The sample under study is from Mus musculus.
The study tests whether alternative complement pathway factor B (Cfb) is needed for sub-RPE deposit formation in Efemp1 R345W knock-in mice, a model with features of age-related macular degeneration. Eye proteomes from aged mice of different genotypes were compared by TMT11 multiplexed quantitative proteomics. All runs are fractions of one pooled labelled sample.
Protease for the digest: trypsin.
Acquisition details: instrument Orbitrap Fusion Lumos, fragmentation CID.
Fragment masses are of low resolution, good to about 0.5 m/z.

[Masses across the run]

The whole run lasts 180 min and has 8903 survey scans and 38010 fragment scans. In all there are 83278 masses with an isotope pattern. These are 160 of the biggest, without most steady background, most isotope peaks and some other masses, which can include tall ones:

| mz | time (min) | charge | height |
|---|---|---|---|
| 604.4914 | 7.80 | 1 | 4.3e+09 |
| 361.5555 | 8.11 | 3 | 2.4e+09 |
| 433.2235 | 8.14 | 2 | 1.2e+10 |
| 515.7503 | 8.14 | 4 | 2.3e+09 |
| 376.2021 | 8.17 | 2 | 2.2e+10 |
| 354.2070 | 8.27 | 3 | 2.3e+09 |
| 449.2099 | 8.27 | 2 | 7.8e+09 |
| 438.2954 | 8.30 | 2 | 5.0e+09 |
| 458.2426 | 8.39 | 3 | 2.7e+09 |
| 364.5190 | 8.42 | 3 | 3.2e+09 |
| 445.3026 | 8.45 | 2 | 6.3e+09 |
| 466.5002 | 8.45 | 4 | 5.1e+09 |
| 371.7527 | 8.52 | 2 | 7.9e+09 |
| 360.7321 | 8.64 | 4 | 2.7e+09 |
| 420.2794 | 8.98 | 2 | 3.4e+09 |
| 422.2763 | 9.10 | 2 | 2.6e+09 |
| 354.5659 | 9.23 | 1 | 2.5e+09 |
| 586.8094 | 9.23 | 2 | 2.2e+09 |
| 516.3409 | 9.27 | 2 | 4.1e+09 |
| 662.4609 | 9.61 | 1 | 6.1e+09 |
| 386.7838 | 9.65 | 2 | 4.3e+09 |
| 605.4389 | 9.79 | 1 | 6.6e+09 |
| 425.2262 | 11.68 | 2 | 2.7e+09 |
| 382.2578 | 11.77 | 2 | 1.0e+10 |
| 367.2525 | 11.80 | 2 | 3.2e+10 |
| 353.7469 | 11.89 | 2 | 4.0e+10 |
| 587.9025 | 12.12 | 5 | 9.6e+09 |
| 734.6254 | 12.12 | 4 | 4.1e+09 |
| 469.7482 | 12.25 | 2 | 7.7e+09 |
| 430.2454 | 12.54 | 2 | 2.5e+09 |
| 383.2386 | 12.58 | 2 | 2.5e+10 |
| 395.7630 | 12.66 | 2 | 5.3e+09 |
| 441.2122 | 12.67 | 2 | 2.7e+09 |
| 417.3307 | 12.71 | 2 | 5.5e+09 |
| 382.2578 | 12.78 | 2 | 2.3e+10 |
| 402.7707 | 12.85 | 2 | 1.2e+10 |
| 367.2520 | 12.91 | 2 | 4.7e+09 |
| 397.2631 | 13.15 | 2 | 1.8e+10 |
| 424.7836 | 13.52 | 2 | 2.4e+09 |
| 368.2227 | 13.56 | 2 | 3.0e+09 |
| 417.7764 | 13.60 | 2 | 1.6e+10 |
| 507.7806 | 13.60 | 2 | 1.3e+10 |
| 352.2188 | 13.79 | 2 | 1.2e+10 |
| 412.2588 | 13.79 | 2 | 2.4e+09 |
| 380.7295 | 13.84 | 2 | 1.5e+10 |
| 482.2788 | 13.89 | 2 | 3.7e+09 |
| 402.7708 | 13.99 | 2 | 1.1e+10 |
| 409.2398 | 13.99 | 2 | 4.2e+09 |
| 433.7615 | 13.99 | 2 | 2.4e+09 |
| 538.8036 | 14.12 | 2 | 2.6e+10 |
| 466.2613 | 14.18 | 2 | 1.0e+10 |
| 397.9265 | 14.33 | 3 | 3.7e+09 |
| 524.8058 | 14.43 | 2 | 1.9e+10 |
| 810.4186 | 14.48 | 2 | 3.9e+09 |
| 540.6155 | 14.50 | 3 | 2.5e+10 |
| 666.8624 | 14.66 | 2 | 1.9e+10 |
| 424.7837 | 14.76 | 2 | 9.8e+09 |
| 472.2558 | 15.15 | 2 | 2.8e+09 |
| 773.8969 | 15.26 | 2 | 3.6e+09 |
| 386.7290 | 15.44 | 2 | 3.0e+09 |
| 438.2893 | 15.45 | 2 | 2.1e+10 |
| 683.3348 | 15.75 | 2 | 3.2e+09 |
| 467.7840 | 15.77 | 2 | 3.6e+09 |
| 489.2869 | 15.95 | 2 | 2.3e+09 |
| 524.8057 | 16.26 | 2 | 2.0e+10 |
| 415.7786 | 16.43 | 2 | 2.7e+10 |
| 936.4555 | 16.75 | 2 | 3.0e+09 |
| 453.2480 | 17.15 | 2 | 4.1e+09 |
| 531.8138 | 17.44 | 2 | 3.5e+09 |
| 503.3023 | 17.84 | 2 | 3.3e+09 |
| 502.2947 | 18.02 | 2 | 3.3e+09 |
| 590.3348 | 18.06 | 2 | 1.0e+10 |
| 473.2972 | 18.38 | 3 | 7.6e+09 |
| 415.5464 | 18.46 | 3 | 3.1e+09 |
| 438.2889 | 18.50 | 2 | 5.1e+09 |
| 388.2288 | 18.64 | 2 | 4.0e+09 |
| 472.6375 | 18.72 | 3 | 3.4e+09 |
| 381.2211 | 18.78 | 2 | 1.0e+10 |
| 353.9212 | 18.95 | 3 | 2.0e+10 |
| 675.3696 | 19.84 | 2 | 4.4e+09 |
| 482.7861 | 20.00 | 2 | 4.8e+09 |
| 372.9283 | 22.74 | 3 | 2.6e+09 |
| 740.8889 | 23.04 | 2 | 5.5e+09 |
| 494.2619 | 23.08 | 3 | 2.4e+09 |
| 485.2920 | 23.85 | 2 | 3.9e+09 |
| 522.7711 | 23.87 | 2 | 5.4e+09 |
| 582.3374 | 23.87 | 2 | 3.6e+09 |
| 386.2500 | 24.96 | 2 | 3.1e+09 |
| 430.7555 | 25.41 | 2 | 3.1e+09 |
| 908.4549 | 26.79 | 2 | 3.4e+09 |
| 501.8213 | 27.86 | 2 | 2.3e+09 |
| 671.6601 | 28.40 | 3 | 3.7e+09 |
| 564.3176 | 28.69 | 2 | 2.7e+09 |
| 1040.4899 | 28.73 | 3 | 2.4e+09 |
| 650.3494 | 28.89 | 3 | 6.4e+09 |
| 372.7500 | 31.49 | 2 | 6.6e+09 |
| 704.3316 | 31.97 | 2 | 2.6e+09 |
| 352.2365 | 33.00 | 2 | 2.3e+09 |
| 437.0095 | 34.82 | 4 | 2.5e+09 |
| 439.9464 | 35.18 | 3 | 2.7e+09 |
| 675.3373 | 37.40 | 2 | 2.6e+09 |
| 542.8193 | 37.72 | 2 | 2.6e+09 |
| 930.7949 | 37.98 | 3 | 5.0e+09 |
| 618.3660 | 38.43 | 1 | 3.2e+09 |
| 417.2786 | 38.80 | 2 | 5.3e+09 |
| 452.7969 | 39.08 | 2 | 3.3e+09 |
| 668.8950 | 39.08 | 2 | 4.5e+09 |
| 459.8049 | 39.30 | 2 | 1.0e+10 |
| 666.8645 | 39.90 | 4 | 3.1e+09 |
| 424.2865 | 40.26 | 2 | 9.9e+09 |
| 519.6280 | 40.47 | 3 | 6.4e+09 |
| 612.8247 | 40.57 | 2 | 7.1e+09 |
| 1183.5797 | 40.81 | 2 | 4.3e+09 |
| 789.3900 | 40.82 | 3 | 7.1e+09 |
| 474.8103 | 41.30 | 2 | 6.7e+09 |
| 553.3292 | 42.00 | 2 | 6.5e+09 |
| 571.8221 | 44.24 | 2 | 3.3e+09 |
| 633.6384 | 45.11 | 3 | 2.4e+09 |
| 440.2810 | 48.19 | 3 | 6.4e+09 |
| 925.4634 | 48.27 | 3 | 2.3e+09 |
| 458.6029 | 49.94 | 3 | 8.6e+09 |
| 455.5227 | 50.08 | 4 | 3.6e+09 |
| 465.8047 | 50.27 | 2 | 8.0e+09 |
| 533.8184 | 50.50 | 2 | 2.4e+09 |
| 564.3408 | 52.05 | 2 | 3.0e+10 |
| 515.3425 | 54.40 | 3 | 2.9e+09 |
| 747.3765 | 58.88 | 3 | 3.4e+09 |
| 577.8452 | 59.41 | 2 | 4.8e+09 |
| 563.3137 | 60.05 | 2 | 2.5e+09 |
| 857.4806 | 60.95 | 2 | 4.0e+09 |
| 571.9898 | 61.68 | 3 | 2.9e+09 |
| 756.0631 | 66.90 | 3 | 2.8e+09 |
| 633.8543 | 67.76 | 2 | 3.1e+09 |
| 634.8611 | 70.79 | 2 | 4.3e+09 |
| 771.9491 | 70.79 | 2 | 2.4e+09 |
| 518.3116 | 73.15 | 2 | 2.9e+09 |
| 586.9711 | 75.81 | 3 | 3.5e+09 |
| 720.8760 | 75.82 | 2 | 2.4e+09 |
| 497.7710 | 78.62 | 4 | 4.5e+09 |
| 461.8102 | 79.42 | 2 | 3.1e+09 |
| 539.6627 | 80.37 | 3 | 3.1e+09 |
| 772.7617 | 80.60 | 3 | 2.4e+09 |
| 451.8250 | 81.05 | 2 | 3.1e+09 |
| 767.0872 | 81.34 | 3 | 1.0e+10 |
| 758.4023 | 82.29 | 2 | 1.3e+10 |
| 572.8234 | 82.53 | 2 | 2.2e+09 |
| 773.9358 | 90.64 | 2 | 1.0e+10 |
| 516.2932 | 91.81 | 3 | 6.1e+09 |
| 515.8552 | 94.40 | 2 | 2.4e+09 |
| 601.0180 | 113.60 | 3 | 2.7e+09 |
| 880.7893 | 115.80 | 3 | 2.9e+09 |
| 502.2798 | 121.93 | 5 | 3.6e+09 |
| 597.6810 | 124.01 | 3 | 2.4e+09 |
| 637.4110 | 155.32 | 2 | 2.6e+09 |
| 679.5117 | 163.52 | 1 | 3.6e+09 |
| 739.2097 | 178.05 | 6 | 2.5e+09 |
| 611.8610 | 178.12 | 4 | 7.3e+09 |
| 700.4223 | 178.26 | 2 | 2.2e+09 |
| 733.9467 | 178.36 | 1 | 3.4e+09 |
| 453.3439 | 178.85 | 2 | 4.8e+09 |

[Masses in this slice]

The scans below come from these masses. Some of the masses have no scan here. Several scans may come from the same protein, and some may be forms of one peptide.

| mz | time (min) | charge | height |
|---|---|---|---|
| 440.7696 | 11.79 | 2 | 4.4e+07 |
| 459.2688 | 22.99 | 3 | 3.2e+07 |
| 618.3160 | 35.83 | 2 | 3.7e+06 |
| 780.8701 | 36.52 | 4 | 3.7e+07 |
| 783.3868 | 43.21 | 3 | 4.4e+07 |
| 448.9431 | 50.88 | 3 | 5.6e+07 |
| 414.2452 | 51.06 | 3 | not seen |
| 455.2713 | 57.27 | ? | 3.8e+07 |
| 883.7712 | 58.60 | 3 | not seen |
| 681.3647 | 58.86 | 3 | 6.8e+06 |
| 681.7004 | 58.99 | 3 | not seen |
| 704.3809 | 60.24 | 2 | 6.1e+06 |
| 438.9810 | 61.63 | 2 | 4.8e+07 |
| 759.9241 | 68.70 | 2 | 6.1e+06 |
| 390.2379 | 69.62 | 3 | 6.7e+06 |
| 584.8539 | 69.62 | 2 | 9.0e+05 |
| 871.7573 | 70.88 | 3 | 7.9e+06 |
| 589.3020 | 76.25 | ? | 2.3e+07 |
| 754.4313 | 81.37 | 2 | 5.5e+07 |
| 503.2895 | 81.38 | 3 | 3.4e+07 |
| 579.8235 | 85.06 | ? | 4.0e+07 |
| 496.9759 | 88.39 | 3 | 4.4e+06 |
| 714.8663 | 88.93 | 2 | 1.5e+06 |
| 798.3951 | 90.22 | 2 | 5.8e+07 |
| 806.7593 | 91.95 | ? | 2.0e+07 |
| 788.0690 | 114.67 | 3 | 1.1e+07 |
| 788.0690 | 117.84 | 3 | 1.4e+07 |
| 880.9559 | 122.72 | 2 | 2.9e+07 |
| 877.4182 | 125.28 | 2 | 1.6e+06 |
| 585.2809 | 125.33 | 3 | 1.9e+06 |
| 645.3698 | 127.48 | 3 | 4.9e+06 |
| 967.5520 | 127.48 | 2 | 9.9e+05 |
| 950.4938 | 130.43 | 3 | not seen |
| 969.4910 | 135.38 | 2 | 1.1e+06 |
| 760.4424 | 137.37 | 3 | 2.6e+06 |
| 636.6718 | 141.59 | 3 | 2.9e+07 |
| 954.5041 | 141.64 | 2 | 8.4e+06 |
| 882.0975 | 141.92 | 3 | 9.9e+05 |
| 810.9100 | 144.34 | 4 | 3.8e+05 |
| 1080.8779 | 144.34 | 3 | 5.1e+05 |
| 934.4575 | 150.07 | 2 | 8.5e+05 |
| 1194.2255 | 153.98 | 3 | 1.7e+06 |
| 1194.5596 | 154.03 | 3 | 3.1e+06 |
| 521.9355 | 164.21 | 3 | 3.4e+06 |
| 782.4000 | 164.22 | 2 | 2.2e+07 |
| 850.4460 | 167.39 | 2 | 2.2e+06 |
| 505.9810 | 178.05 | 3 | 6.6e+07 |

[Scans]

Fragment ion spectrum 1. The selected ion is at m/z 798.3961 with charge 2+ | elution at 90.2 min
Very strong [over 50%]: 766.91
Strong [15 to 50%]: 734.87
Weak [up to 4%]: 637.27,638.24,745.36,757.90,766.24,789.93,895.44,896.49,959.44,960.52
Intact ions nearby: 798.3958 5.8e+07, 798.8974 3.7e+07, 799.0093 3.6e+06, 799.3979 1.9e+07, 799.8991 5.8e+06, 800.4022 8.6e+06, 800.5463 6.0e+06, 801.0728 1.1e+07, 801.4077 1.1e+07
Putative peptide: (+229.16)-YEDM(+15.99)AAFM(+15.99)K(+229.16)
Confidence: uncertain, 60%
From: 14-3-3 protein sigma (Sfn, O70456), if the peptide is right
Peak identities: b3 (637.27), b4-H2O (766.24)

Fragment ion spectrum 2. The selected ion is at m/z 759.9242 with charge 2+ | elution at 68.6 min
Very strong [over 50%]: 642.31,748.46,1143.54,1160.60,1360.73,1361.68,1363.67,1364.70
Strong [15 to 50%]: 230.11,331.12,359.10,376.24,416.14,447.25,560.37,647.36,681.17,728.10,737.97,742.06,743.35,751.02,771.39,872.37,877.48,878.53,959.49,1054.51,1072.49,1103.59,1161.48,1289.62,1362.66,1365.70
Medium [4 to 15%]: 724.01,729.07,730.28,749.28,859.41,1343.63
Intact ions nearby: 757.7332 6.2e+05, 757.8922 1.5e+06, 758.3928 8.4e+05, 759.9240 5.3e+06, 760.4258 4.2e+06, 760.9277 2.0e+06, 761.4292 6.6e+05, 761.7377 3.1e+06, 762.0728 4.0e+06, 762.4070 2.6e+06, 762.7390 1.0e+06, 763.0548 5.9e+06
Putative peptide: (+229.16)-EGPEETSLAK(+229.16)
Confidence: secure, 99%
From: Protein FAM83H (Fam83h, Q148V8)
Peak identities: y1 (376.24), y2 (447.25), y3 (560.37), y4 (647.36), y5 (748.46), y6 (877.48), y8 (1103.59), y9 (1160.60), b1 (359.10), b2 (416.14), b4 (642.31), b5 (771.39), b6 (872.37), b7 (959.49), b8 (1072.49), b9 (1143.54), y6-H2O (859.41), b8-H2O (1054.51), a1 (331.12), a5 (743.35), precursor-H2O^2 (751.02), y5 13C (749.28), y6 13C (878.53), y9 13C (1161.48)

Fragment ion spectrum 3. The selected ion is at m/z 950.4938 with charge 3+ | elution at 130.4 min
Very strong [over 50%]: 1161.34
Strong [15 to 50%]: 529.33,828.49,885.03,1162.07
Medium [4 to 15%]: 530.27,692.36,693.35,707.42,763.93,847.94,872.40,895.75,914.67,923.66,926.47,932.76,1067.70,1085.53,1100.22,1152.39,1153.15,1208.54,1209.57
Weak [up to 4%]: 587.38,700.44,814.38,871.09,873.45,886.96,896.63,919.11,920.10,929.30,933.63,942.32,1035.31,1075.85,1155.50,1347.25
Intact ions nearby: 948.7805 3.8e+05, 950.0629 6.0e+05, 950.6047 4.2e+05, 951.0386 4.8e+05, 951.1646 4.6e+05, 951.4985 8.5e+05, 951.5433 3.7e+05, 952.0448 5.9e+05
Putative peptide: (+229.16)-ALDPPNTNC(+57.02)YVC(+57.02)ASK(+229.16)PEVTVR
Confidence: outside chance, 35%
From: SUMO-activating enzyme subunit 2 (Uba2, Q9Z1F9), if the peptide is right
Peak identities: y6 (700.44), y18^2 (1161.34), b3 (529.33), y18-H2O^2 or y18-NH3^2 (1152.39), b3 13C (530.27)

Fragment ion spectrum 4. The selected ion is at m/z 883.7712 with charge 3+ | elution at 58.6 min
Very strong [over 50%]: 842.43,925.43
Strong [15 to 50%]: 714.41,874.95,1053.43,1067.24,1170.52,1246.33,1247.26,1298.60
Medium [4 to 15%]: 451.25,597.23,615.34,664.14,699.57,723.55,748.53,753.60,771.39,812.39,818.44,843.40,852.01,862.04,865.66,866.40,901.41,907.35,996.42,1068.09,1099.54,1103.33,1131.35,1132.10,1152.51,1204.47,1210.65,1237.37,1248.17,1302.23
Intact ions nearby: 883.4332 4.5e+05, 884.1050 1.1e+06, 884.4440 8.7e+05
Putative peptide: (+229.16)-PGSGSGGGDSSEREGPEETSLAK(+229.16)
Confidence: uncertain, 60%
From: Protein FAM83H (Fam83h, Q148V8), if the peptide is right
Peak identities: y5 (748.53), y11^2 (723.55), y14^2 (874.95), b5 (615.34), b9 (901.41), b12 (1204.47), y11-H2O^2 (714.41), b5-H2O (597.23)

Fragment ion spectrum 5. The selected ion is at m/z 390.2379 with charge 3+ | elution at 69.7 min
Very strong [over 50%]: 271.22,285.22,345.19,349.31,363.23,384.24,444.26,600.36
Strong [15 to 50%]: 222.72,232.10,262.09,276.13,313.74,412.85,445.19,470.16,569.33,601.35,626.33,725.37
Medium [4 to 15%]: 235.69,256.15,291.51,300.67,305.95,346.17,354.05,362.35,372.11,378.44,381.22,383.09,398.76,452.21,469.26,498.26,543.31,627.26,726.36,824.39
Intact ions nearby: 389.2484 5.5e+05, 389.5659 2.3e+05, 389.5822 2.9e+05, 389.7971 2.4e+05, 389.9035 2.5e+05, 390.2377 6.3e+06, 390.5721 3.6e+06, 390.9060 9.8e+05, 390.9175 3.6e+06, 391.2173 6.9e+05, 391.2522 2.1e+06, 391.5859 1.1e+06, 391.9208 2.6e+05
Putative peptide: (+229.16)-H(+15.99)SVGVVIGR
Confidence: probable, 90%
From: Far upstream element-binding protein 2 (Khsrp, Q3U0V1)
Peak identities: y2 (232.10), y3 (345.19), y4 (444.26), y4^2 (222.72), y5 (543.31), y6 (600.36), y6^2 (300.67), b1 (383.09), b2 (470.16), b2^2 (235.69), b3 (569.33), b3^2 (285.22), b4 (626.33), b4^2 (313.74), b5 (725.37), b5^2 (363.23), b6 (824.39), b6^2 (412.85), b7^2 (469.26), b8^2 (498.26), b2-H2O (452.21), precursor-H2O^3 (384.24), y4 13C (445.19), y6 13C (601.35), b4 13C (627.26), b5 13C (726.36)

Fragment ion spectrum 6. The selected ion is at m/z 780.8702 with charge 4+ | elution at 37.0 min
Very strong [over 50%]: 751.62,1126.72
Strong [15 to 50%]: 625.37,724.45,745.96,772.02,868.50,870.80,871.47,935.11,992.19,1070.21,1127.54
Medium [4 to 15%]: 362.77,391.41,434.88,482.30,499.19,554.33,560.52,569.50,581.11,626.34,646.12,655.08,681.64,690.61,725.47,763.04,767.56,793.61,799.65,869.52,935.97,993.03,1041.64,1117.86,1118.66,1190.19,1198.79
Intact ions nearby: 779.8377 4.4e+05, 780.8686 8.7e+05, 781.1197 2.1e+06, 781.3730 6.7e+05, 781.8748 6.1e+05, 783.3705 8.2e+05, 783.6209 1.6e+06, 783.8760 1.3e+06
Putative peptide: no confident match

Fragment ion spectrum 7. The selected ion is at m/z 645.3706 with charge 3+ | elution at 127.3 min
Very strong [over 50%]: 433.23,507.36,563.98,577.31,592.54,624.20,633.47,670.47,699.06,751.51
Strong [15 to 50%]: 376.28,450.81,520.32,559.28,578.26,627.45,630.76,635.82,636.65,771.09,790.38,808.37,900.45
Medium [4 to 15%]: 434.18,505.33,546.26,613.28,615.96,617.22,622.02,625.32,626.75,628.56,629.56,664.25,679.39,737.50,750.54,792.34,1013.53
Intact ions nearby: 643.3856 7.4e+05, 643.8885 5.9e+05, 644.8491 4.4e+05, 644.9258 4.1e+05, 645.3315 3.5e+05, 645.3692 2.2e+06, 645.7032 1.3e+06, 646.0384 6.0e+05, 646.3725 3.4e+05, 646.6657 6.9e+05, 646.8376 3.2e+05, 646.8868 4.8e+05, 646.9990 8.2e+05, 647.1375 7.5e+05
Putative peptide: (+229.16)-QDQSIVLLGSSGSGK(+229.16)
Confidence: secure, 99%
From: Unconventional myosin-XVIIIa (Myo18a, Q9JMH9)
Peak identities: y1 (376.28), y2 (433.23), y3 (520.32), y4 (577.31), y5 (664.25), y7 (808.37), y11^2 (624.20), b6 (900.45), b7 (1013.53), b7^2 (507.36), b8^2 (563.98), b9^2 (592.54), b10^2 (635.82), b11^2 (679.39), y4-H2O (559.28), y7-H2O (790.38), b11-H2O^2 (670.47), b12-H2O^2 (699.06), b14-H2O^2 (771.09), b13^2 or y6 (751.51), y2 13C (434.18), y4 13C (578.26)

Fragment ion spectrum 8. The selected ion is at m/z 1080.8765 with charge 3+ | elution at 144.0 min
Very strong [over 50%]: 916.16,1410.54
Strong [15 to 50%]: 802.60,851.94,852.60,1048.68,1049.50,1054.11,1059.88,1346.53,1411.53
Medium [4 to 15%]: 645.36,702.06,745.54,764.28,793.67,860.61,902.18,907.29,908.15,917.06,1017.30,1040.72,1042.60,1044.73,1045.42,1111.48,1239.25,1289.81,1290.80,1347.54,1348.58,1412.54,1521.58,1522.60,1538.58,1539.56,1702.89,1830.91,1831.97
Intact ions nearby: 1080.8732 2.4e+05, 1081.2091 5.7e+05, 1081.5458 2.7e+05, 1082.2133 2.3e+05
Putative peptide: (+229.16)-YRIEQGSLILSNVQPSDTM(+15.99)VTQC(+57.02)EAR
Confidence: probable, 90%
From: Neural cell adhesion molecule L1 (L1cam, Q6PGJ3)
Peak identities: y6 (764.28), y9 (1111.48), y12 (1410.54), y13 (1538.58), y24^2 (1346.53), b10^2 (702.06), b11^2 (745.54), b12^2 (802.60), b13 (1702.89), b13^2 (851.94), b14 (1830.91), b14^2 (916.16), b20^2 (1239.25), y13-NH3 (1521.58), b7-H2O (1045.42), b21^2 or b9 (1289.81), y12 13C (1411.53), y13-NH3 13C (1522.60), y13 13C (1539.56), b14 13C (1831.97)

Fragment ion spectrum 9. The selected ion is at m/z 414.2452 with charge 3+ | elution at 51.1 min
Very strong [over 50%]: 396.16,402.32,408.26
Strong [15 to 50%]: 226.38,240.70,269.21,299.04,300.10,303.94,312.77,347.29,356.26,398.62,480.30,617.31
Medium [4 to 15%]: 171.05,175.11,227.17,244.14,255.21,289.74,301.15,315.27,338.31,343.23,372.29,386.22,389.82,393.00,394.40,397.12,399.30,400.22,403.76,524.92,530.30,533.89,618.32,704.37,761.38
Putative peptide: (+229.16)-LHGSSILER
Confidence: secure, 99%
From: Rod cGMP-specific 3',5'-cyclic phosphodiesterase subunit beta (Pde6b, P23440) (or a close relative)
Peak identities: y1 (175.11), y4 (530.30), y5 (617.31), y6 (704.37), y7 (761.38), b1 (343.23), b2 (480.30), b2^2 (240.70), b3^2 (269.21), b4^2 (312.77), b5^2 (356.26), b8^2 (533.89), y3-H2O (399.30), y7-H2O^2 (372.29), b5-H2O^2 (347.29), b6-H2O^2 (403.76), b8-H2O^2 (524.92), a1 (315.27), y8^3 or y5-H2O^2 (300.10), precursor-H2O^3 (408.26), y5 13C (618.32)

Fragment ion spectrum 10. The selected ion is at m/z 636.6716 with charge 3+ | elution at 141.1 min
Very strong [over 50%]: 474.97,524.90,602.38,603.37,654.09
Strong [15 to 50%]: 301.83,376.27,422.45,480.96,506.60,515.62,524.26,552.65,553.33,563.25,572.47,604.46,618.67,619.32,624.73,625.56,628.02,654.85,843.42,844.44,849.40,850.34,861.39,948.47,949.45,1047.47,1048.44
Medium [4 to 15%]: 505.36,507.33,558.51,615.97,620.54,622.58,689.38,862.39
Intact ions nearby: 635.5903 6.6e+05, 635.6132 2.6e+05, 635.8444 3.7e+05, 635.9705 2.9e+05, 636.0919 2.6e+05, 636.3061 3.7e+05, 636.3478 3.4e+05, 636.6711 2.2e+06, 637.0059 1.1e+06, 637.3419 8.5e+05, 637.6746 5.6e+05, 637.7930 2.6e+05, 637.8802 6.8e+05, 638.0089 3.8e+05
Putative peptide: (+229.16)-DVEFEVVGDSPEK(+229.16)
Confidence: secure, 99%
From: SUMO-activating enzyme subunit 2 (Uba2, Q9Z1F9)
Peak identities: y1 (376.27), y2 (505.36), y3 (602.38), y3^2 (301.83), y4 (689.38), y6 (861.39), y7^2 (480.96), b5 (849.40), b6 (948.47), b6^2 (474.97), b7 (1047.47), b7^2 (524.26), b8^2 (552.65), b10^2 (654.09), y6-H2O (843.42), y3 13C (603.37), b5 13C (850.34), y6 13C (862.39), b6 13C (949.45)

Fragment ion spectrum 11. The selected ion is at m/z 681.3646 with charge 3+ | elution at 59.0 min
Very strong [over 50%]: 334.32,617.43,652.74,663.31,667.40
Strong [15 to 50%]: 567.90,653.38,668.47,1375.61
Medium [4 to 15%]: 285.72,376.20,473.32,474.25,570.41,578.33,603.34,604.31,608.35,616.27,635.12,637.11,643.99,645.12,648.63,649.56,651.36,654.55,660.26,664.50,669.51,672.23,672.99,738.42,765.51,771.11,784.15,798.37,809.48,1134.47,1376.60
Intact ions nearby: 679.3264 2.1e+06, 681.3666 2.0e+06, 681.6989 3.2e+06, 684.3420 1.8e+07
Putative peptide: (+229.16)-SEGTSEQEGVAAPPPK(+229.16)
Confidence: secure, 99%
From: Phosphatidylinositol 3,4,5-trisphosphate 5-phosphatase 2 (Inppl1, Q6P549)
Peak identities: y1 (376.20), y2 (473.32), y3 (570.41), y3^2 (285.72), y4 (667.40), y4^2 (334.32), y5 (738.42), y6 (809.48), b4 (604.31), b9 (1134.47), b9^2 (567.90), b10^2 (617.43), b11^2 (652.74), b12 (1375.61), b10-H2O^2 (608.35), b11-H2O^2 (643.99), a5 (663.31), y4 13C (668.47), b12 13C (1376.60)

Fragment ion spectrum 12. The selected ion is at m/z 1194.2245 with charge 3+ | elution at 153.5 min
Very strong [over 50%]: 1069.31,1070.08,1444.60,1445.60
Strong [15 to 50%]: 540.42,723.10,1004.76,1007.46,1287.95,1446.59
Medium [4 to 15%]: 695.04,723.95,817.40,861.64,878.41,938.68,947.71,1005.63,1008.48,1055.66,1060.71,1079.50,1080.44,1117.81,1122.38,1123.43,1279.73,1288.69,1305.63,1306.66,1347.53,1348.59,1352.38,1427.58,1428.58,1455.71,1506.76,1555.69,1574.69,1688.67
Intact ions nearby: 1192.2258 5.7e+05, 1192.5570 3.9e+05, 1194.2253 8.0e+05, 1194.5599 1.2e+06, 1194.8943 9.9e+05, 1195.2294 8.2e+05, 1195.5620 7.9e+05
Putative peptide: (+229.16)-RDNSDFDLLTVSETANEPPQDEGNSFNSPR
Confidence: probable, 90%
From: Eukaryotic translation initiation factor 3 subunit D (Eif3d, O70194)
Peak identities: y8 (878.41), y9 (1007.46), y10 (1122.38), y12 (1347.53), y13 (1444.60), y13^2 (723.10), b5 (817.40), b7 (1079.50), b7^2 (540.42), b9 (1305.63), b13^2 (861.64), b15^2 (947.71), b16^2 (1004.76), b17^2 (1069.31), b18^2 (1117.81), b21^2 (1287.95), b22^2 (1352.38), y13-NH3 (1427.58), y14-H2O (1555.69), b9-NH3 (1288.69), b10-H2O^2 (695.04), b12-H2O (1574.69), b15-H2O^2 (938.68), y9 13C (1008.48), b7 13C (1080.44), y10 13C (1123.43), b9 13C (1306.66), y12 13C (1348.59), y13-NH3 13C (1428.58)

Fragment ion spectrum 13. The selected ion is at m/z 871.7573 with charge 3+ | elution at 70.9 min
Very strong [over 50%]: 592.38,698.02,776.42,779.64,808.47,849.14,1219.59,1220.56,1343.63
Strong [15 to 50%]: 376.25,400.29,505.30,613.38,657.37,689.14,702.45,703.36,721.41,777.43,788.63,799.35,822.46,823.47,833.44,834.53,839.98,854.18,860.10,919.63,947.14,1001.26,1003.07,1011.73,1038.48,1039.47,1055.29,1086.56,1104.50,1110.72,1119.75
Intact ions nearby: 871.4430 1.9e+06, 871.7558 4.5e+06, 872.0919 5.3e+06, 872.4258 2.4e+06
Putative peptide: (+229.16)-TGGPAYGPSSDPSTASETESEK(+229.16)
Confidence: secure, 99%
From: FMR1 autosomal homolog 2 (Fxr2, A0A991EKZ2)
Peak identities: y1 (376.25), y2 (505.30), y3 (592.38), y4 (721.41), y5 (822.46), y7 (1038.48), y11^2 (698.02), y13^2 (799.35), y16^2 (919.63), y17^2 (1001.26), b5 (613.38), b6 (776.42), b7 (833.44), b11 (1219.59), b13^2 (702.45), b15^2 (788.63), b18^2 (947.14), b19^2 (1011.73), b20^2 (1055.29), b21^2 (1119.75), b10-H2O (1086.56), b21-H2O^2 (1110.72), b10 or y20-H2O^2 (1104.50), b6 13C (777.43), b7 13C (834.53), y7 13C (1039.47), b11 13C (1220.56)

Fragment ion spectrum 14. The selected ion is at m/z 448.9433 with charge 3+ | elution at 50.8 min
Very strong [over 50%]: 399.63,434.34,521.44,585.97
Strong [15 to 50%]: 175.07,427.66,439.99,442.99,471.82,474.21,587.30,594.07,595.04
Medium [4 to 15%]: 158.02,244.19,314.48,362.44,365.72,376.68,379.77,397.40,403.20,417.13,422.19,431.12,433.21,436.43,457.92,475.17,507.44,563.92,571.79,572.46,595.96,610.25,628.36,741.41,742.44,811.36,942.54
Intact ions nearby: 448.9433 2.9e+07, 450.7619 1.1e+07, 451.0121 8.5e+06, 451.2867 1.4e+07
Putative peptide: (+229.16)-TRGTLLAVER
Confidence: secure, 99%
From: Thrombospondin-1 (Thbs1, P35441)
Peak identities: y1 (175.07), y3 (403.20), y4 (474.21), y5 (587.30), b2^2 (244.19), b5^2 (379.77), b6^2 (436.43), b7 (942.54), b7^2 (471.82), b8^2 (521.44), b9^2 (585.97), y1-NH3 (158.02), b4-NH3 (628.36), b5-NH3 (741.41), b6-H2O^2 or b6-NH3^2 (427.66), precursor-H2O^3 (442.99), y4 13C (475.17), b5-NH3 13C (742.44)

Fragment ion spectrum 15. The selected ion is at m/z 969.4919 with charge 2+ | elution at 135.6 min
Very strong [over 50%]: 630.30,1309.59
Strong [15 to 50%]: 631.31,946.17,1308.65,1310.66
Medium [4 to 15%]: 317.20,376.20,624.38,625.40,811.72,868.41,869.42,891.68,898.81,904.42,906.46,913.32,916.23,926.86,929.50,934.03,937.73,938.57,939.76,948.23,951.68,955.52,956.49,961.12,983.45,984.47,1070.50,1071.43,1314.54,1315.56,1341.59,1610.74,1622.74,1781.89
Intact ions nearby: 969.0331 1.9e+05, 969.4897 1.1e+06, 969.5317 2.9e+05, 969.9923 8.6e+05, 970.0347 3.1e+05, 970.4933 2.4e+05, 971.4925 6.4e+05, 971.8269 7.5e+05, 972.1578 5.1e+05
Putative peptide: (+229.16)-SPTDPLDDEDTFK(+229.16)
Confidence: secure, 99%
From: Double-strand break repair protein MRE11 (Mre11, Q61216)
Peak identities: y1 (376.20), y3 (624.38), y5 (868.41), y6 (983.45), y9 (1308.65), b1 (317.20), b4 (630.30), b7 (955.52), b8 (1070.50), b10 (1314.54), y3 13C (625.40), b4 13C (631.31)

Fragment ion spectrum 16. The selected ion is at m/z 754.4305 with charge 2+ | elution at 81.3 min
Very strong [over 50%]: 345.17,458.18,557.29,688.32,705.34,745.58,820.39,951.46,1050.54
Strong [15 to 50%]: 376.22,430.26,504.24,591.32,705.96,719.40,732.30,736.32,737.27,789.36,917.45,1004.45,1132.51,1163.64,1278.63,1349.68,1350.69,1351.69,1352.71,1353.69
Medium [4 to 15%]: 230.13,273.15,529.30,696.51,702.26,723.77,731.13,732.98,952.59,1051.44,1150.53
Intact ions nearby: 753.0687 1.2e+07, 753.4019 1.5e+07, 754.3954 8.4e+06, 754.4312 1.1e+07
Putative peptide: (+229.16)-DIVMTQSQK(+229.16)
Confidence: secure, 99%
From: Immunoglobulin kappa variable 6-13 (Igkv6-13, A0A0G2JGY3)
Peak identities: y1 (376.22), y2 (504.24), y3 (591.32), y4 (719.40), y5 (820.39), y6 (951.46), y7 (1050.54), y8 (1163.64), b1 (345.17), b2 (458.18), b3 (557.29), b4 (688.32), b5 (789.36), b6 (917.45), b7 (1004.45), b8 (1132.51), y4-NH3 (702.26), a2 (430.26), a3 (529.30), precursor-H2O^2 (745.58), y6 13C (952.59), y7 13C (1051.44)

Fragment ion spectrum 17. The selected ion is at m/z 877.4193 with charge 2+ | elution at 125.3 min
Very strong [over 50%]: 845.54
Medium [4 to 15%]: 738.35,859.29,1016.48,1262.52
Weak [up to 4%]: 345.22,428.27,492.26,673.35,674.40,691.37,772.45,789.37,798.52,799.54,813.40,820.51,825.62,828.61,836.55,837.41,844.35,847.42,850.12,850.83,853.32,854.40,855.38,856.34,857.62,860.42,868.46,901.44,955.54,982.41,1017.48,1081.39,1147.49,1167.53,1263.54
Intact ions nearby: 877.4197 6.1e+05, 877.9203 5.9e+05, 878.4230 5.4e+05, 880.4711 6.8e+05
Putative peptide: (+229.16)-DQSLVEDMDAM(+15.99)VR
Confidence: secure, 99%
From: Putative phospholipase B-like 2 (Plbd2, Q3TCN2)
Peak identities: y4 (492.26), y6 (738.35), b4 (673.35), b5 (772.45), b6 (901.44), b7 (1016.48), b8 (1147.49), b9 (1262.52), precursor-H2O^2 (868.46), b7 13C (1017.48)

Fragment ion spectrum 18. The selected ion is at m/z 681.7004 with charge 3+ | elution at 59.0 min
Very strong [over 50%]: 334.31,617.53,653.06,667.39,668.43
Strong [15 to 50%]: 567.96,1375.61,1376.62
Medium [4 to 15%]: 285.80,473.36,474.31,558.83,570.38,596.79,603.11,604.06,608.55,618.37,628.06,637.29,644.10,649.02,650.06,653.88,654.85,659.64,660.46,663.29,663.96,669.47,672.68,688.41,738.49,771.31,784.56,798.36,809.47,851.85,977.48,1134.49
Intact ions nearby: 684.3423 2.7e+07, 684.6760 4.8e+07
Putative peptide: (+229.16)-SEGTSEQEGVAAPPPK(+229.16) at M+1
Confidence: probable, 90%
From: Phosphatidylinositol 3,4,5-trisphosphate 5-phosphatase 2 (Inppl1, Q6P549)
Peak identities: y2 (473.36), y3 (570.38), y3^2 (285.80), y4 (667.39), y4^2 (334.31), y5 (738.49), y6 (809.47), b9 (1134.49), b9^2 (567.96), b10^2 (617.53), b11^2 (653.06), b12 (1375.61), b12^2 (688.41), b9-H2O^2 (558.83), b10-H2O^2 (608.55), a5 (663.29)

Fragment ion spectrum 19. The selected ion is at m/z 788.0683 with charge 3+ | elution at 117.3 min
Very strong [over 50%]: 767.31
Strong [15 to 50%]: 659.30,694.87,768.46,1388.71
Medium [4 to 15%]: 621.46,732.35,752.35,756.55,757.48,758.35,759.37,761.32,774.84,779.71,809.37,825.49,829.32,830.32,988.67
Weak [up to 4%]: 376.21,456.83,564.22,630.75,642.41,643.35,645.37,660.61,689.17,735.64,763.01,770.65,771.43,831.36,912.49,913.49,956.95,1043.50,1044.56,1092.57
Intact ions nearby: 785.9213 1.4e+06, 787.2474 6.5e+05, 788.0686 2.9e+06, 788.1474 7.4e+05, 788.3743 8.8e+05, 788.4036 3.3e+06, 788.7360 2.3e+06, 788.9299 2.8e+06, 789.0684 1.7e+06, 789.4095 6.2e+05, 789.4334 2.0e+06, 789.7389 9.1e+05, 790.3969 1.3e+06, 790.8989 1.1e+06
Putative peptide: (+229.16)-SAPSADAPM(+15.99)FVMGVNHEK(+229.16)
Confidence: favoured, 75%
Competing matches: (+229.16)-SAPSADAP(+15.99)MFVMGVNHEK(+229.16) (outside chance, 25%)
Localization is not certain.
From: Glyceraldehyde-3-phosphate dehydrogenase (Gapdh, P16858)
Peak identities (first sequence): y1 (376.21), y3 (642.41), y4 (756.55), y6 (912.49), y6^2 (456.83), y7 (1043.50), y9^2 (645.37), y11^2 (767.31), y16^3 (659.30), b5 (643.35), b6 (758.35), b7 (829.32), y4 13C (757.48), y7 13C (1044.56)

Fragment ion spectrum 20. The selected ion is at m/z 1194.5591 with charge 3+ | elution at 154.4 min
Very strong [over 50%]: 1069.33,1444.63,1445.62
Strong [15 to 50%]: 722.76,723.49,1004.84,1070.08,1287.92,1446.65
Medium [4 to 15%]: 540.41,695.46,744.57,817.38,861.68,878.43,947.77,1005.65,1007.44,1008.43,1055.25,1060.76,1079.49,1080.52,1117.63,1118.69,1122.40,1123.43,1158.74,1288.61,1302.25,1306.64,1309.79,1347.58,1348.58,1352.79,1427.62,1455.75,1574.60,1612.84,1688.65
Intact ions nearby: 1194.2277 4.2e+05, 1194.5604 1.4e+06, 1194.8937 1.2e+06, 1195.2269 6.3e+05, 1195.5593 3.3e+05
Putative peptide: (+229.16)-RDNSDFDLLTVSETANEPPQDEGNSFNSPR at M+1
Confidence: favoured, 70%
Competing matches: (+229.16)-RDNSDFDLLTVSETAN(+0.98)EPPQDEGNSFNSPR (outside chance, 10%); (+229.16)-RDNSDFDLLTVSETANEPPQ(+0.98)DEGNSFNSPR (outside chance, 5%)
From: Eukaryotic translation initiation factor 3 subunit D (Eif3d, O70194)
Peak identities (first sequence): y8 (878.43), y9 (1007.44), y10 (1122.40), y12 (1347.58), y13 (1444.63), y13^2 (722.76), b5 (817.38), b7 (1079.49), b7^2 (540.41), b13^2 (861.68), b15^2 (947.77), b16^2 (1004.84), b17^2 (1069.33), b18^2 (1117.63), b21^2 (1287.92), y13-NH3 (1427.62), b9-NH3 (1288.61), y9 13C (1008.43), b7 13C (1080.52), y10 13C (1123.43), y12 13C (1348.58), y13 13C (1445.62)

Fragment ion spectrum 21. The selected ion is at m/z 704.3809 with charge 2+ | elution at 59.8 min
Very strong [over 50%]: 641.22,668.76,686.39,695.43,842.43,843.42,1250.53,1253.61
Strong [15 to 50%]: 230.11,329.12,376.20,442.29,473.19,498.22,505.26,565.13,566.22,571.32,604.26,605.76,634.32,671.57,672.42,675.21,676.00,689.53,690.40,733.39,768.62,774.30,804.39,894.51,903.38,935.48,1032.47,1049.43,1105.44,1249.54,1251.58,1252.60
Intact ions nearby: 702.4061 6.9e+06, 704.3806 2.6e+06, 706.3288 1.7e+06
Putative peptide: (+229.16)-ENMAVEEK(+229.16)
Confidence: secure, 99%
From: Coiled-coil domain-containing protein 9 (Ccdc9, Q8VC31)
Peak identities: y1 (376.20), y2 (505.26), y3 (634.32), y4 (733.39), y5 (804.39), y6 (935.48), y7 (1049.43), b2 (473.19), b3 (604.26), b4 (675.21), b5 (774.30), b6 (903.38), b7 or y7-NH3 (1032.47), precursor-H2O^2 (695.43)

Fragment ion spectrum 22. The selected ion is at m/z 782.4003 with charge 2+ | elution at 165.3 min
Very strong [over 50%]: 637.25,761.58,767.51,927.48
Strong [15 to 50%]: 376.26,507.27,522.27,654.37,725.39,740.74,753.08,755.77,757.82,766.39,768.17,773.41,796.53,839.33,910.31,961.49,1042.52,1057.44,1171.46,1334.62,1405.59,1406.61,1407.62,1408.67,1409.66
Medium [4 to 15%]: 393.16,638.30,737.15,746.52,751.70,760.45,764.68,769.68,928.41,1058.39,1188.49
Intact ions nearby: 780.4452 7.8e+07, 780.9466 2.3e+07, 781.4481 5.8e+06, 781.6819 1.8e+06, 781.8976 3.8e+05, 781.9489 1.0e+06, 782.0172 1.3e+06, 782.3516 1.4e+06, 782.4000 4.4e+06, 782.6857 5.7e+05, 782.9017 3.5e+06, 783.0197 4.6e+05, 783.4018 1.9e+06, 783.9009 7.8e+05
Putative peptide: (+229.16)-YEDMAAFMK(+229.16)
Confidence: secure, 99%
From: 14-3-3 protein sigma (Sfn, O70456)
Peak identities: y1 (376.26), y2 (507.27), y3 (654.37), y4 (725.39), y5 (796.53), y6 (927.48), y7 (1042.52), y8 (1171.46), b1 (393.16), b2 (522.27), b3 (637.25), b4 (768.17), b5 (839.33), b6 (910.31), b7 (1057.44), b8 (1188.49), precursor-H2O^2 (773.41), b3 13C (638.30), y6 13C (928.41), b7 13C (1058.39)

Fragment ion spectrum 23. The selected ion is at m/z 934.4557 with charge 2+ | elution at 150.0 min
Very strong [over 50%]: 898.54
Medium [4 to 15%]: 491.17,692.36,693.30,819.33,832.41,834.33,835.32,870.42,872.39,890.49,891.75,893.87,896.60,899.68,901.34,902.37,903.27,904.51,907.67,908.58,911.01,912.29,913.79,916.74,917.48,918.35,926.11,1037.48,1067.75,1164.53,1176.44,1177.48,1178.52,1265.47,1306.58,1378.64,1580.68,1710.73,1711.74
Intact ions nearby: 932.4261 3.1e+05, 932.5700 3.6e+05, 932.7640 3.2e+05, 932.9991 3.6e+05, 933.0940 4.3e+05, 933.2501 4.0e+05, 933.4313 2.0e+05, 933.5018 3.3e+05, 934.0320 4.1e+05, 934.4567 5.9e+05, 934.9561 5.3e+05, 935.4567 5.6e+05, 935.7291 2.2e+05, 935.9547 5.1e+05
Putative peptide: (+229.16)-SQMEEVQDELFQR
Confidence: uncertain, 60%
From: Epidermal growth factor receptor kinase substrate 8 (Eps8, Q08509), if the peptide is right
Peak identities: y5 (692.36), b5 (834.33), b8 (1176.44), y7-H2O (917.48), y7-NH3 (918.35)

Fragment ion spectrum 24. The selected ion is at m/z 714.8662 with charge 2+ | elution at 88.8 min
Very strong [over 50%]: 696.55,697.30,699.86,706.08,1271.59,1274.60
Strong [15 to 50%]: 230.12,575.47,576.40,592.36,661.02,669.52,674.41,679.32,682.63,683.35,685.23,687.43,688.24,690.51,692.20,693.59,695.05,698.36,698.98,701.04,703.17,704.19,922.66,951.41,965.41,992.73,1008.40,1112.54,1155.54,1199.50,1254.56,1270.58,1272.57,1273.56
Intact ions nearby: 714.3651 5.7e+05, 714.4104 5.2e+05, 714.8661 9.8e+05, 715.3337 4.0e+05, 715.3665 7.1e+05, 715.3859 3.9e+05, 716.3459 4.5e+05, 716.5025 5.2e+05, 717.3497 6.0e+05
Putative peptide: (+229.16)-SFQQC(+57.02)AGFVR
Confidence: secure, 99%
From: S1 RNA-binding domain-containing protein 1 (Srbd1, Q497V5)
Peak identities: y8 (965.41), y9 (1112.54), b3 (592.36), b6 (951.41), b7 (1008.40), b8 (1155.54), b9 (1254.56), precursor-H2O^2 (706.08)

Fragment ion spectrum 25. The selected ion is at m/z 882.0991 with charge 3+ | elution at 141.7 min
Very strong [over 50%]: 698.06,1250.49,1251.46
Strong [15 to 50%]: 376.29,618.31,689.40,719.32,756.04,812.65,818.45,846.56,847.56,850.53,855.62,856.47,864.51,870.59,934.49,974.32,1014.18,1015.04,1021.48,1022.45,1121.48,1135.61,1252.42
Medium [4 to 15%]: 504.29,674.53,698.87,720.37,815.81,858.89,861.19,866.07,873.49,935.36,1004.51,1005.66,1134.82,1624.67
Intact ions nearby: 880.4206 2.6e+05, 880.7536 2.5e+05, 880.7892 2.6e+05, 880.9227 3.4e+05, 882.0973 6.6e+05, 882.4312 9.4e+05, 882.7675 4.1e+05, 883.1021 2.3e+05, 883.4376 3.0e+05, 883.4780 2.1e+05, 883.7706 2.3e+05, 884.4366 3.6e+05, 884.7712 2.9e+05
Putative peptide: (+229.16)-DAVNDDDFEPYLSSQTNQK(+229.16)
Confidence: secure, 99%
From: Isoform 3 of YTH domain-containing family protein 3 (Ythdf3, Q8BYK6-3)
Peak identities: y1 (376.29), y2 (504.29), y3 (618.31), y4 (719.32), y6 (934.49), y7 (1021.48), y10^2 (698.06), b7 (974.32), b8 (1121.48), b9 (1250.49), b10^2 (674.53), b11^2 (756.04), b12^2 (812.65), b16^2 (1014.18), y7-NH3 (1004.51), y4 13C (720.37), y6 13C (935.36), y7 13C (1022.45), b9 13C (1251.46)

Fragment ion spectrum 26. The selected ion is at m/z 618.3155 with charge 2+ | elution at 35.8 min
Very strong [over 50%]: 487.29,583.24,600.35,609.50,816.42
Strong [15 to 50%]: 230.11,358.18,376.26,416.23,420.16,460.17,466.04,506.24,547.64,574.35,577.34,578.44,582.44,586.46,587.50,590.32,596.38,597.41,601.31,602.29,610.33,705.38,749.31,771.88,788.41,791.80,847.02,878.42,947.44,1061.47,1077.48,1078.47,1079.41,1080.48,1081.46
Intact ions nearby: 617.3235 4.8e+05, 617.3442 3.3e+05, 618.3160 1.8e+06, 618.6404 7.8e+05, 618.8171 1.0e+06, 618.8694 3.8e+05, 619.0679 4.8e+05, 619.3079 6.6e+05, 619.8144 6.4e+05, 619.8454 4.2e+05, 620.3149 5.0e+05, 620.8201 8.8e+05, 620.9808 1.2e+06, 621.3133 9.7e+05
Putative peptide: (+229.16)-QEISEMNR
Confidence: secure, 99%
From: Keratin, type II cytoskeletal 75 (Krt75, Q8BGZ7) (or a close relative)
Peak identities: y3 (420.16), y6 (749.31), y7 (878.42), b1 (358.18), b2 (487.29), b3 (600.35), b5 (816.42), b6 (947.44), b7 (1061.47), b3-H2O (582.44), b3-NH3 (583.24), a5 (788.41), precursor-H2O^2 (609.50), b3 13C (601.31)

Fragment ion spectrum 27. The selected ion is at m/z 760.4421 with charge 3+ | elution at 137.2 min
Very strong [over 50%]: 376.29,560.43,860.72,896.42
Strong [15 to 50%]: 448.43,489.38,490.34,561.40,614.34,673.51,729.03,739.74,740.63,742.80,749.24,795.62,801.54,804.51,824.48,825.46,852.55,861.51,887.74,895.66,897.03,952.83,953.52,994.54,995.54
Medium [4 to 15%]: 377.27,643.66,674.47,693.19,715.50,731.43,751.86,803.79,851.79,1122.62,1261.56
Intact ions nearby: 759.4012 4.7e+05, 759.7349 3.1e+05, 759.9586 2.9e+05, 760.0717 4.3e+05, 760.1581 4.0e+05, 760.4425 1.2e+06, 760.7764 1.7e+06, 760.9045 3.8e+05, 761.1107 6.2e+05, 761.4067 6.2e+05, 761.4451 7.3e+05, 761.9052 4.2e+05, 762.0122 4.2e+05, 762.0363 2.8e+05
Putative peptide: (+229.16)-SPAEPIAVQNNQQLALK(+229.16)
Confidence: secure, 99%
From: Integrator complex subunit 7 (Ints7, Q7TQK1)
Peak identities: y1 (376.29), y2 (489.38), y3 (560.43), y4 (673.51), y5 (801.54), y9^2 (643.66), y10^2 (693.19), b4 (614.34), b6 (824.48), b7^2 (448.43), b8 (994.54), b9 (1122.62), b14^2 (860.72), b15^2 (896.42), b16^2 (952.83), y1 13C (377.27), y2 13C (490.34), y3 13C (561.40), y4 13C (674.47), b8 13C (995.54)

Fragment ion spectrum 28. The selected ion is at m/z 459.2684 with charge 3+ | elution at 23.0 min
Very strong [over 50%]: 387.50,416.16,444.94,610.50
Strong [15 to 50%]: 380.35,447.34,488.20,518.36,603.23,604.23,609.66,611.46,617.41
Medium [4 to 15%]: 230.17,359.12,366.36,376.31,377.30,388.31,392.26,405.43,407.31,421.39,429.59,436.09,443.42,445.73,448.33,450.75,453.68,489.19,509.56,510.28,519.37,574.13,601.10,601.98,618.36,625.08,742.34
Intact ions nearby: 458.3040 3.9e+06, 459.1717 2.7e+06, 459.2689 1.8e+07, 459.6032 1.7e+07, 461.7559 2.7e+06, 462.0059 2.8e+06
Putative peptide: (+229.16)-EEDRVAAK(+229.16)
Confidence: secure, 99%
From: Rod cGMP-specific 3',5'-cyclic phosphodiesterase subunit beta (Pde6b, P23440)
Peak identities: y1 (376.31), y2 (447.34), y3 (518.36), y4 (617.41), y5^2 (387.50), y6^2 (444.94), y7^2 (509.56), b1 (359.12), b2 (488.20), b3 (603.23), b4^2 (380.35), b5^2 (429.59), b4-NH3 (742.34), b2 13C (489.19)

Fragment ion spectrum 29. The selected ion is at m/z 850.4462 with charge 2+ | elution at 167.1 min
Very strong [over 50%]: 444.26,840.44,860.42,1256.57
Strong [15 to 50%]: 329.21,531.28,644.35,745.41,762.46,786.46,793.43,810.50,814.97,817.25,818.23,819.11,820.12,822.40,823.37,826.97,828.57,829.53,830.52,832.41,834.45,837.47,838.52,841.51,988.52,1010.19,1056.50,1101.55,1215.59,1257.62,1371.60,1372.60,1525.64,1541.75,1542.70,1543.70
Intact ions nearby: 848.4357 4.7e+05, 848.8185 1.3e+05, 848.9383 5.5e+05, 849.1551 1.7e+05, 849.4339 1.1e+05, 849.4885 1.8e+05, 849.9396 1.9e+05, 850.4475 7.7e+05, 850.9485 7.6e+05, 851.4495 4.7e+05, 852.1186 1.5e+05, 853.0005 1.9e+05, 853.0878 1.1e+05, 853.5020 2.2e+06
Putative peptide: (+229.16)-VDSLTDQINFYR
Confidence: secure, 99%
From: Keratin, type II cytoskeletal 75 (Krt75, Q8BGZ7) (or a close relative)
Peak identities: y6 (840.44), y8 (1056.50), y10 (1256.57), y11 (1371.60), b1 (329.21), b2 (444.26), b3 (531.28), b4 (644.35), b5 (745.41), b6 (860.42), b7 (988.52), b8 (1101.55), b9 (1215.59), b11 (1525.64), y6-H2O (822.40), y6-NH3 (823.37), y10 13C (1257.62), y11 13C (1372.60)

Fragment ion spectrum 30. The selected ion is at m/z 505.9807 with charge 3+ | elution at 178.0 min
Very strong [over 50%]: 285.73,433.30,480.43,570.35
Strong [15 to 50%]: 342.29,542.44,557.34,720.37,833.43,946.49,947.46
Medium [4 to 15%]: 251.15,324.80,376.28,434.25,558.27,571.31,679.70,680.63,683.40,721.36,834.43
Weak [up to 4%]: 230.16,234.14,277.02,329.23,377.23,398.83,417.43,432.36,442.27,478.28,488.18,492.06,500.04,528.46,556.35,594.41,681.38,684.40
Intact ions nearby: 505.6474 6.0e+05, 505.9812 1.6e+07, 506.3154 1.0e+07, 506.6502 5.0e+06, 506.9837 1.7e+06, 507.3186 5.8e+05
Putative peptide: (+229.16)-VIDYILHGK(+229.16)
Confidence: secure, 99%
From: Rod cGMP-specific 3',5'-cyclic phosphodiesterase subunit beta (Pde6b, P23440) (or a close relative)
Peak identities: y1 (376.28), y2 (433.30), y3 (570.35), y3^2 (285.73), y4 (683.40), y4^2 (342.29), y6^2 (480.43), y8^2 (594.41), b1 (329.23), b2 (442.27), b3 (557.34), b4 (720.37), b5 (833.43), b5^2 (417.43), b6 (946.49), b7^2 (542.44), precursor-H2O^3 (500.04), y1 13C (377.23), y2 13C (434.25), b3 13C (558.27), y3 13C (571.31), y4 13C (684.40), b4 13C (721.36), b5 13C (834.43), b6 13C (947.46)

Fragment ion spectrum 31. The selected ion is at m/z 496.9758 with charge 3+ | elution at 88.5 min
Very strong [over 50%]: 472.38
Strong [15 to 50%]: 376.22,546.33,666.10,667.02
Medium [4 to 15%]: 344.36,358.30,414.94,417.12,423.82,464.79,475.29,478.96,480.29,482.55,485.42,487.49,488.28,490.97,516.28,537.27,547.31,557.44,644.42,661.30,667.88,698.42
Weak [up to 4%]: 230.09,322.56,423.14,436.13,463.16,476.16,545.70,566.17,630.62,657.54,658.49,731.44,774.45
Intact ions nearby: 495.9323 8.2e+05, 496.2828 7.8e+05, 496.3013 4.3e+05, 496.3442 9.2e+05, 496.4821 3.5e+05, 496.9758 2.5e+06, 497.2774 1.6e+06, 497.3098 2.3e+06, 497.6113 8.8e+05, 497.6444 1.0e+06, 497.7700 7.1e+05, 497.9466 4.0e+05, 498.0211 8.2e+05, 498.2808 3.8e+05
Putative peptide: (+229.16)-LRSEIDAVK(+229.16)
Confidence: secure, 99%
From: Keratin, type II cytoskeletal 75 (Krt75, Q8BGZ7) (or a close relative)
Peak identities: y1 (376.22), y2 (475.29), y3 (546.33), y4 (661.30), y5 (774.45), b5^2 (414.94), b6^2 (472.38), b8^2 (557.44), b4^2 or y1-H2O (358.30), y2 13C (476.16), y3 13C (547.31)

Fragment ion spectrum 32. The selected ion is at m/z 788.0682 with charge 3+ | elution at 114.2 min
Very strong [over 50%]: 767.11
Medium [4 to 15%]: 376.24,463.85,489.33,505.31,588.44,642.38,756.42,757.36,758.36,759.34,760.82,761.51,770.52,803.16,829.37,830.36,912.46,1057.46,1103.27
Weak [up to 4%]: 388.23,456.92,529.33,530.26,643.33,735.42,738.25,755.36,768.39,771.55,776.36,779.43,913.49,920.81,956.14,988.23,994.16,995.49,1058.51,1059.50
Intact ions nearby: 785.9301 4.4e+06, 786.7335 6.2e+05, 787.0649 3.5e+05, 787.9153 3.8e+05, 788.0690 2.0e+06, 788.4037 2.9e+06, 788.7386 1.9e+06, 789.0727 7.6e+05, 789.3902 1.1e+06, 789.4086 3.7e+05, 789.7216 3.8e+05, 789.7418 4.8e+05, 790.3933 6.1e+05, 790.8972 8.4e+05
Putative peptide: (+229.16)-SAPSADAPMFVM(+15.99)GVNHEK(+229.16)
Confidence: secure, 99%
From: Glyceraldehyde-3-phosphate dehydrogenase (Gapdh, P16858)
Peak identities: y1 (376.24), y2 (505.31), y3 (642.38), y4 (756.42), y6 (912.46), y11^2 (767.11), b2 (388.23), b6 (758.36), b7 (829.37), b9 (1057.46), b9^2 (529.33), b17^2 (994.16), y4 13C (757.36), b6 13C (759.34), b7 13C (830.36), y6 13C (913.49), b9 13C (1058.51)

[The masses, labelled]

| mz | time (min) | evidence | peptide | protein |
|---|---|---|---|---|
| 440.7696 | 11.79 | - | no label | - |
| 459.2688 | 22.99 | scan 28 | (+229.16)-EEDRVAAK(+229.16) | Pde6b |
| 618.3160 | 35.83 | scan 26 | (+229.16)-QEISEMNR | Krt75 (or a close relative) |
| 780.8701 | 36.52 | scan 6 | no label | - |
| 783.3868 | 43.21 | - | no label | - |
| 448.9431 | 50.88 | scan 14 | (+229.16)-TRGTLLAVER | Thbs1 |
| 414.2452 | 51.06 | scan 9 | (+229.16)-LHGSSILER | Pde6b (or a close relative) |
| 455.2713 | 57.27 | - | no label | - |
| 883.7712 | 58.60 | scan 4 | (+229.16)-PGSGSGGGDSSEREGPEETSLAK(+229.16) (uncertain) | Fam83h, if the peptide is right |
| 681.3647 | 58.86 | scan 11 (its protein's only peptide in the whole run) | (+229.16)-SEGTSEQEGVAAPPPK(+229.16) | Inppl1 (rests on one peptide) |
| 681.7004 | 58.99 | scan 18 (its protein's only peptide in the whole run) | (+229.16)-SEGTSEQEGVAAPPPK(+229.16) at M+1 | Inppl1 (rests on one peptide) |
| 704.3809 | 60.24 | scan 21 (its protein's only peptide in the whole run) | (+229.16)-ENMAVEEK(+229.16) | Ccdc9 (rests on one peptide) |
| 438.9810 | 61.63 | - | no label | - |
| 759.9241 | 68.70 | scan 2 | (+229.16)-EGPEETSLAK(+229.16) | Fam83h |
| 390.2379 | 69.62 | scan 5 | (+229.16)-H(+15.99)SVGVVIGR | Khsrp |
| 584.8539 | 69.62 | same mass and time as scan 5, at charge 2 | (+229.16)-H(+15.99)SVGVVIGR | Khsrp |
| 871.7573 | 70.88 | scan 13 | (+229.16)-TGGPAYGPSSDPSTASETESEK(+229.16) | Fxr2 |
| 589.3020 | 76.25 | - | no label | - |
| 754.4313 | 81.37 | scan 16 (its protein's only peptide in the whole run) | (+229.16)-DIVMTQSQK(+229.16) | Igkv6-13 (rests on one peptide) |
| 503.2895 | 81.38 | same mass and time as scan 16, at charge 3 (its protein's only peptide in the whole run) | (+229.16)-DIVMTQSQK(+229.16) | Igkv6-13 (rests on one peptide) |
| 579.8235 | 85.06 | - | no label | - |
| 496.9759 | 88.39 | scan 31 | (+229.16)-LRSEIDAVK(+229.16) | Krt75 (or a close relative) |
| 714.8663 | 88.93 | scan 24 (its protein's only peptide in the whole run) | (+229.16)-SFQQC(+57.02)AGFVR | Srbd1 (rests on one peptide) |
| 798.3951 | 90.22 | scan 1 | (+229.16)-YEDM(+15.99)AAFM(+15.99)K(+229.16) (uncertain) | Sfn, if the peptide is right |
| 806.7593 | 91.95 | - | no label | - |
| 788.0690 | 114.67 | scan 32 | (+229.16)-SAPSADAPMFVM(+15.99)GVNHEK(+229.16) | Gapdh |
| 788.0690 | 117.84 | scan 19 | (+229.16)-SAPSADAPM(+15.99)FVMGVNHEK(+229.16) (site uncertain) | Gapdh |
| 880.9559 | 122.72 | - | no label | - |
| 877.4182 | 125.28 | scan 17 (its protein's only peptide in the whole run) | (+229.16)-DQSLVEDMDAM(+15.99)VR | Plbd2 (rests on one peptide) |
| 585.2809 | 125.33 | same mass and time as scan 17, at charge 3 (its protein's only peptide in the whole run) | (+229.16)-DQSLVEDMDAM(+15.99)VR | Plbd2 (rests on one peptide) |
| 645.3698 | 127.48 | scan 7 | (+229.16)-QDQSIVLLGSSGSGK(+229.16) | Myo18a |
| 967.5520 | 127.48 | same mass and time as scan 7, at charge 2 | (+229.16)-QDQSIVLLGSSGSGK(+229.16) | Myo18a |
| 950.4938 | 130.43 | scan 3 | (+229.16)-ALDPPNTNC(+57.02)YVC(+57.02)ASK(+229.16)PEVTVR (only a guess) | Uba2, if the peptide is right |
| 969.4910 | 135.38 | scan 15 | (+229.16)-SPTDPLDDEDTFK(+229.16) | Mre11 |
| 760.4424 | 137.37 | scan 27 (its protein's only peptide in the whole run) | (+229.16)-SPAEPIAVQNNQQLALK(+229.16) | Ints7 (rests on one peptide) |
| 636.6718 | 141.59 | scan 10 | (+229.16)-DVEFEVVGDSPEK(+229.16) | Uba2 |
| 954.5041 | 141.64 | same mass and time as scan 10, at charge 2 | (+229.16)-DVEFEVVGDSPEK(+229.16) | Uba2 |
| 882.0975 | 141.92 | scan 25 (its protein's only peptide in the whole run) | (+229.16)-DAVNDDDFEPYLSSQTNQK(+229.16) | Ythdf3 (rests on one peptide) |
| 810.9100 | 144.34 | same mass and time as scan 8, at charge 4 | (+229.16)-YRIEQGSLILSNVQPSDTM(+15.99)VTQC(+57.02)EAR | L1cam |
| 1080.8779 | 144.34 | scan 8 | (+229.16)-YRIEQGSLILSNVQPSDTM(+15.99)VTQC(+57.02)EAR | L1cam |
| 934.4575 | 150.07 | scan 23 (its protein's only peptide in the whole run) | (+229.16)-SQMEEVQDELFQR (uncertain) | Eps8, if the peptide is right (rests on one peptide) |
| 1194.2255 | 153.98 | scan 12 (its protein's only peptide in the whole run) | (+229.16)-RDNSDFDLLTVSETANEPPQDEGNSFNSPR | Eif3d (rests on one peptide) |
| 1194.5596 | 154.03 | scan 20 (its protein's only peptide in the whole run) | (+229.16)-RDNSDFDLLTVSETANEPPQDEGNSFNSPR at M+1 (modification uncertain) | Eif3d (rests on one peptide) |
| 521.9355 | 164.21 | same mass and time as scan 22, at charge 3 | (+229.16)-YEDMAAFMK(+229.16) | Sfn |
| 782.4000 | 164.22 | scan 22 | (+229.16)-YEDMAAFMK(+229.16) | Sfn |
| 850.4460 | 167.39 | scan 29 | (+229.16)-VDSLTDQINFYR | Krt75 (or a close relative) |
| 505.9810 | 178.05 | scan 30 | (+229.16)-VIDYILHGK(+229.16) | Pde6b (or a close relative) |

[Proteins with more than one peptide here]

- Scans 9, 28 and 30: 3 peptides of Rod cGMP-specific 3',5'-cyclic phosphodiesterase subunit beta (Pde6b, P23440). These scans cover residues 316-324, 619-627 and 828-835 of its 856 residues. 2 of the peptides could also come from a close relative.
- Scans 26, 29 and 31: 3 peptides of Keratin, type II cytoskeletal 75 (Krt75, Q8BGZ7). These scans cover residues 275-286, 366-373 and 378-386 of its 551 residues.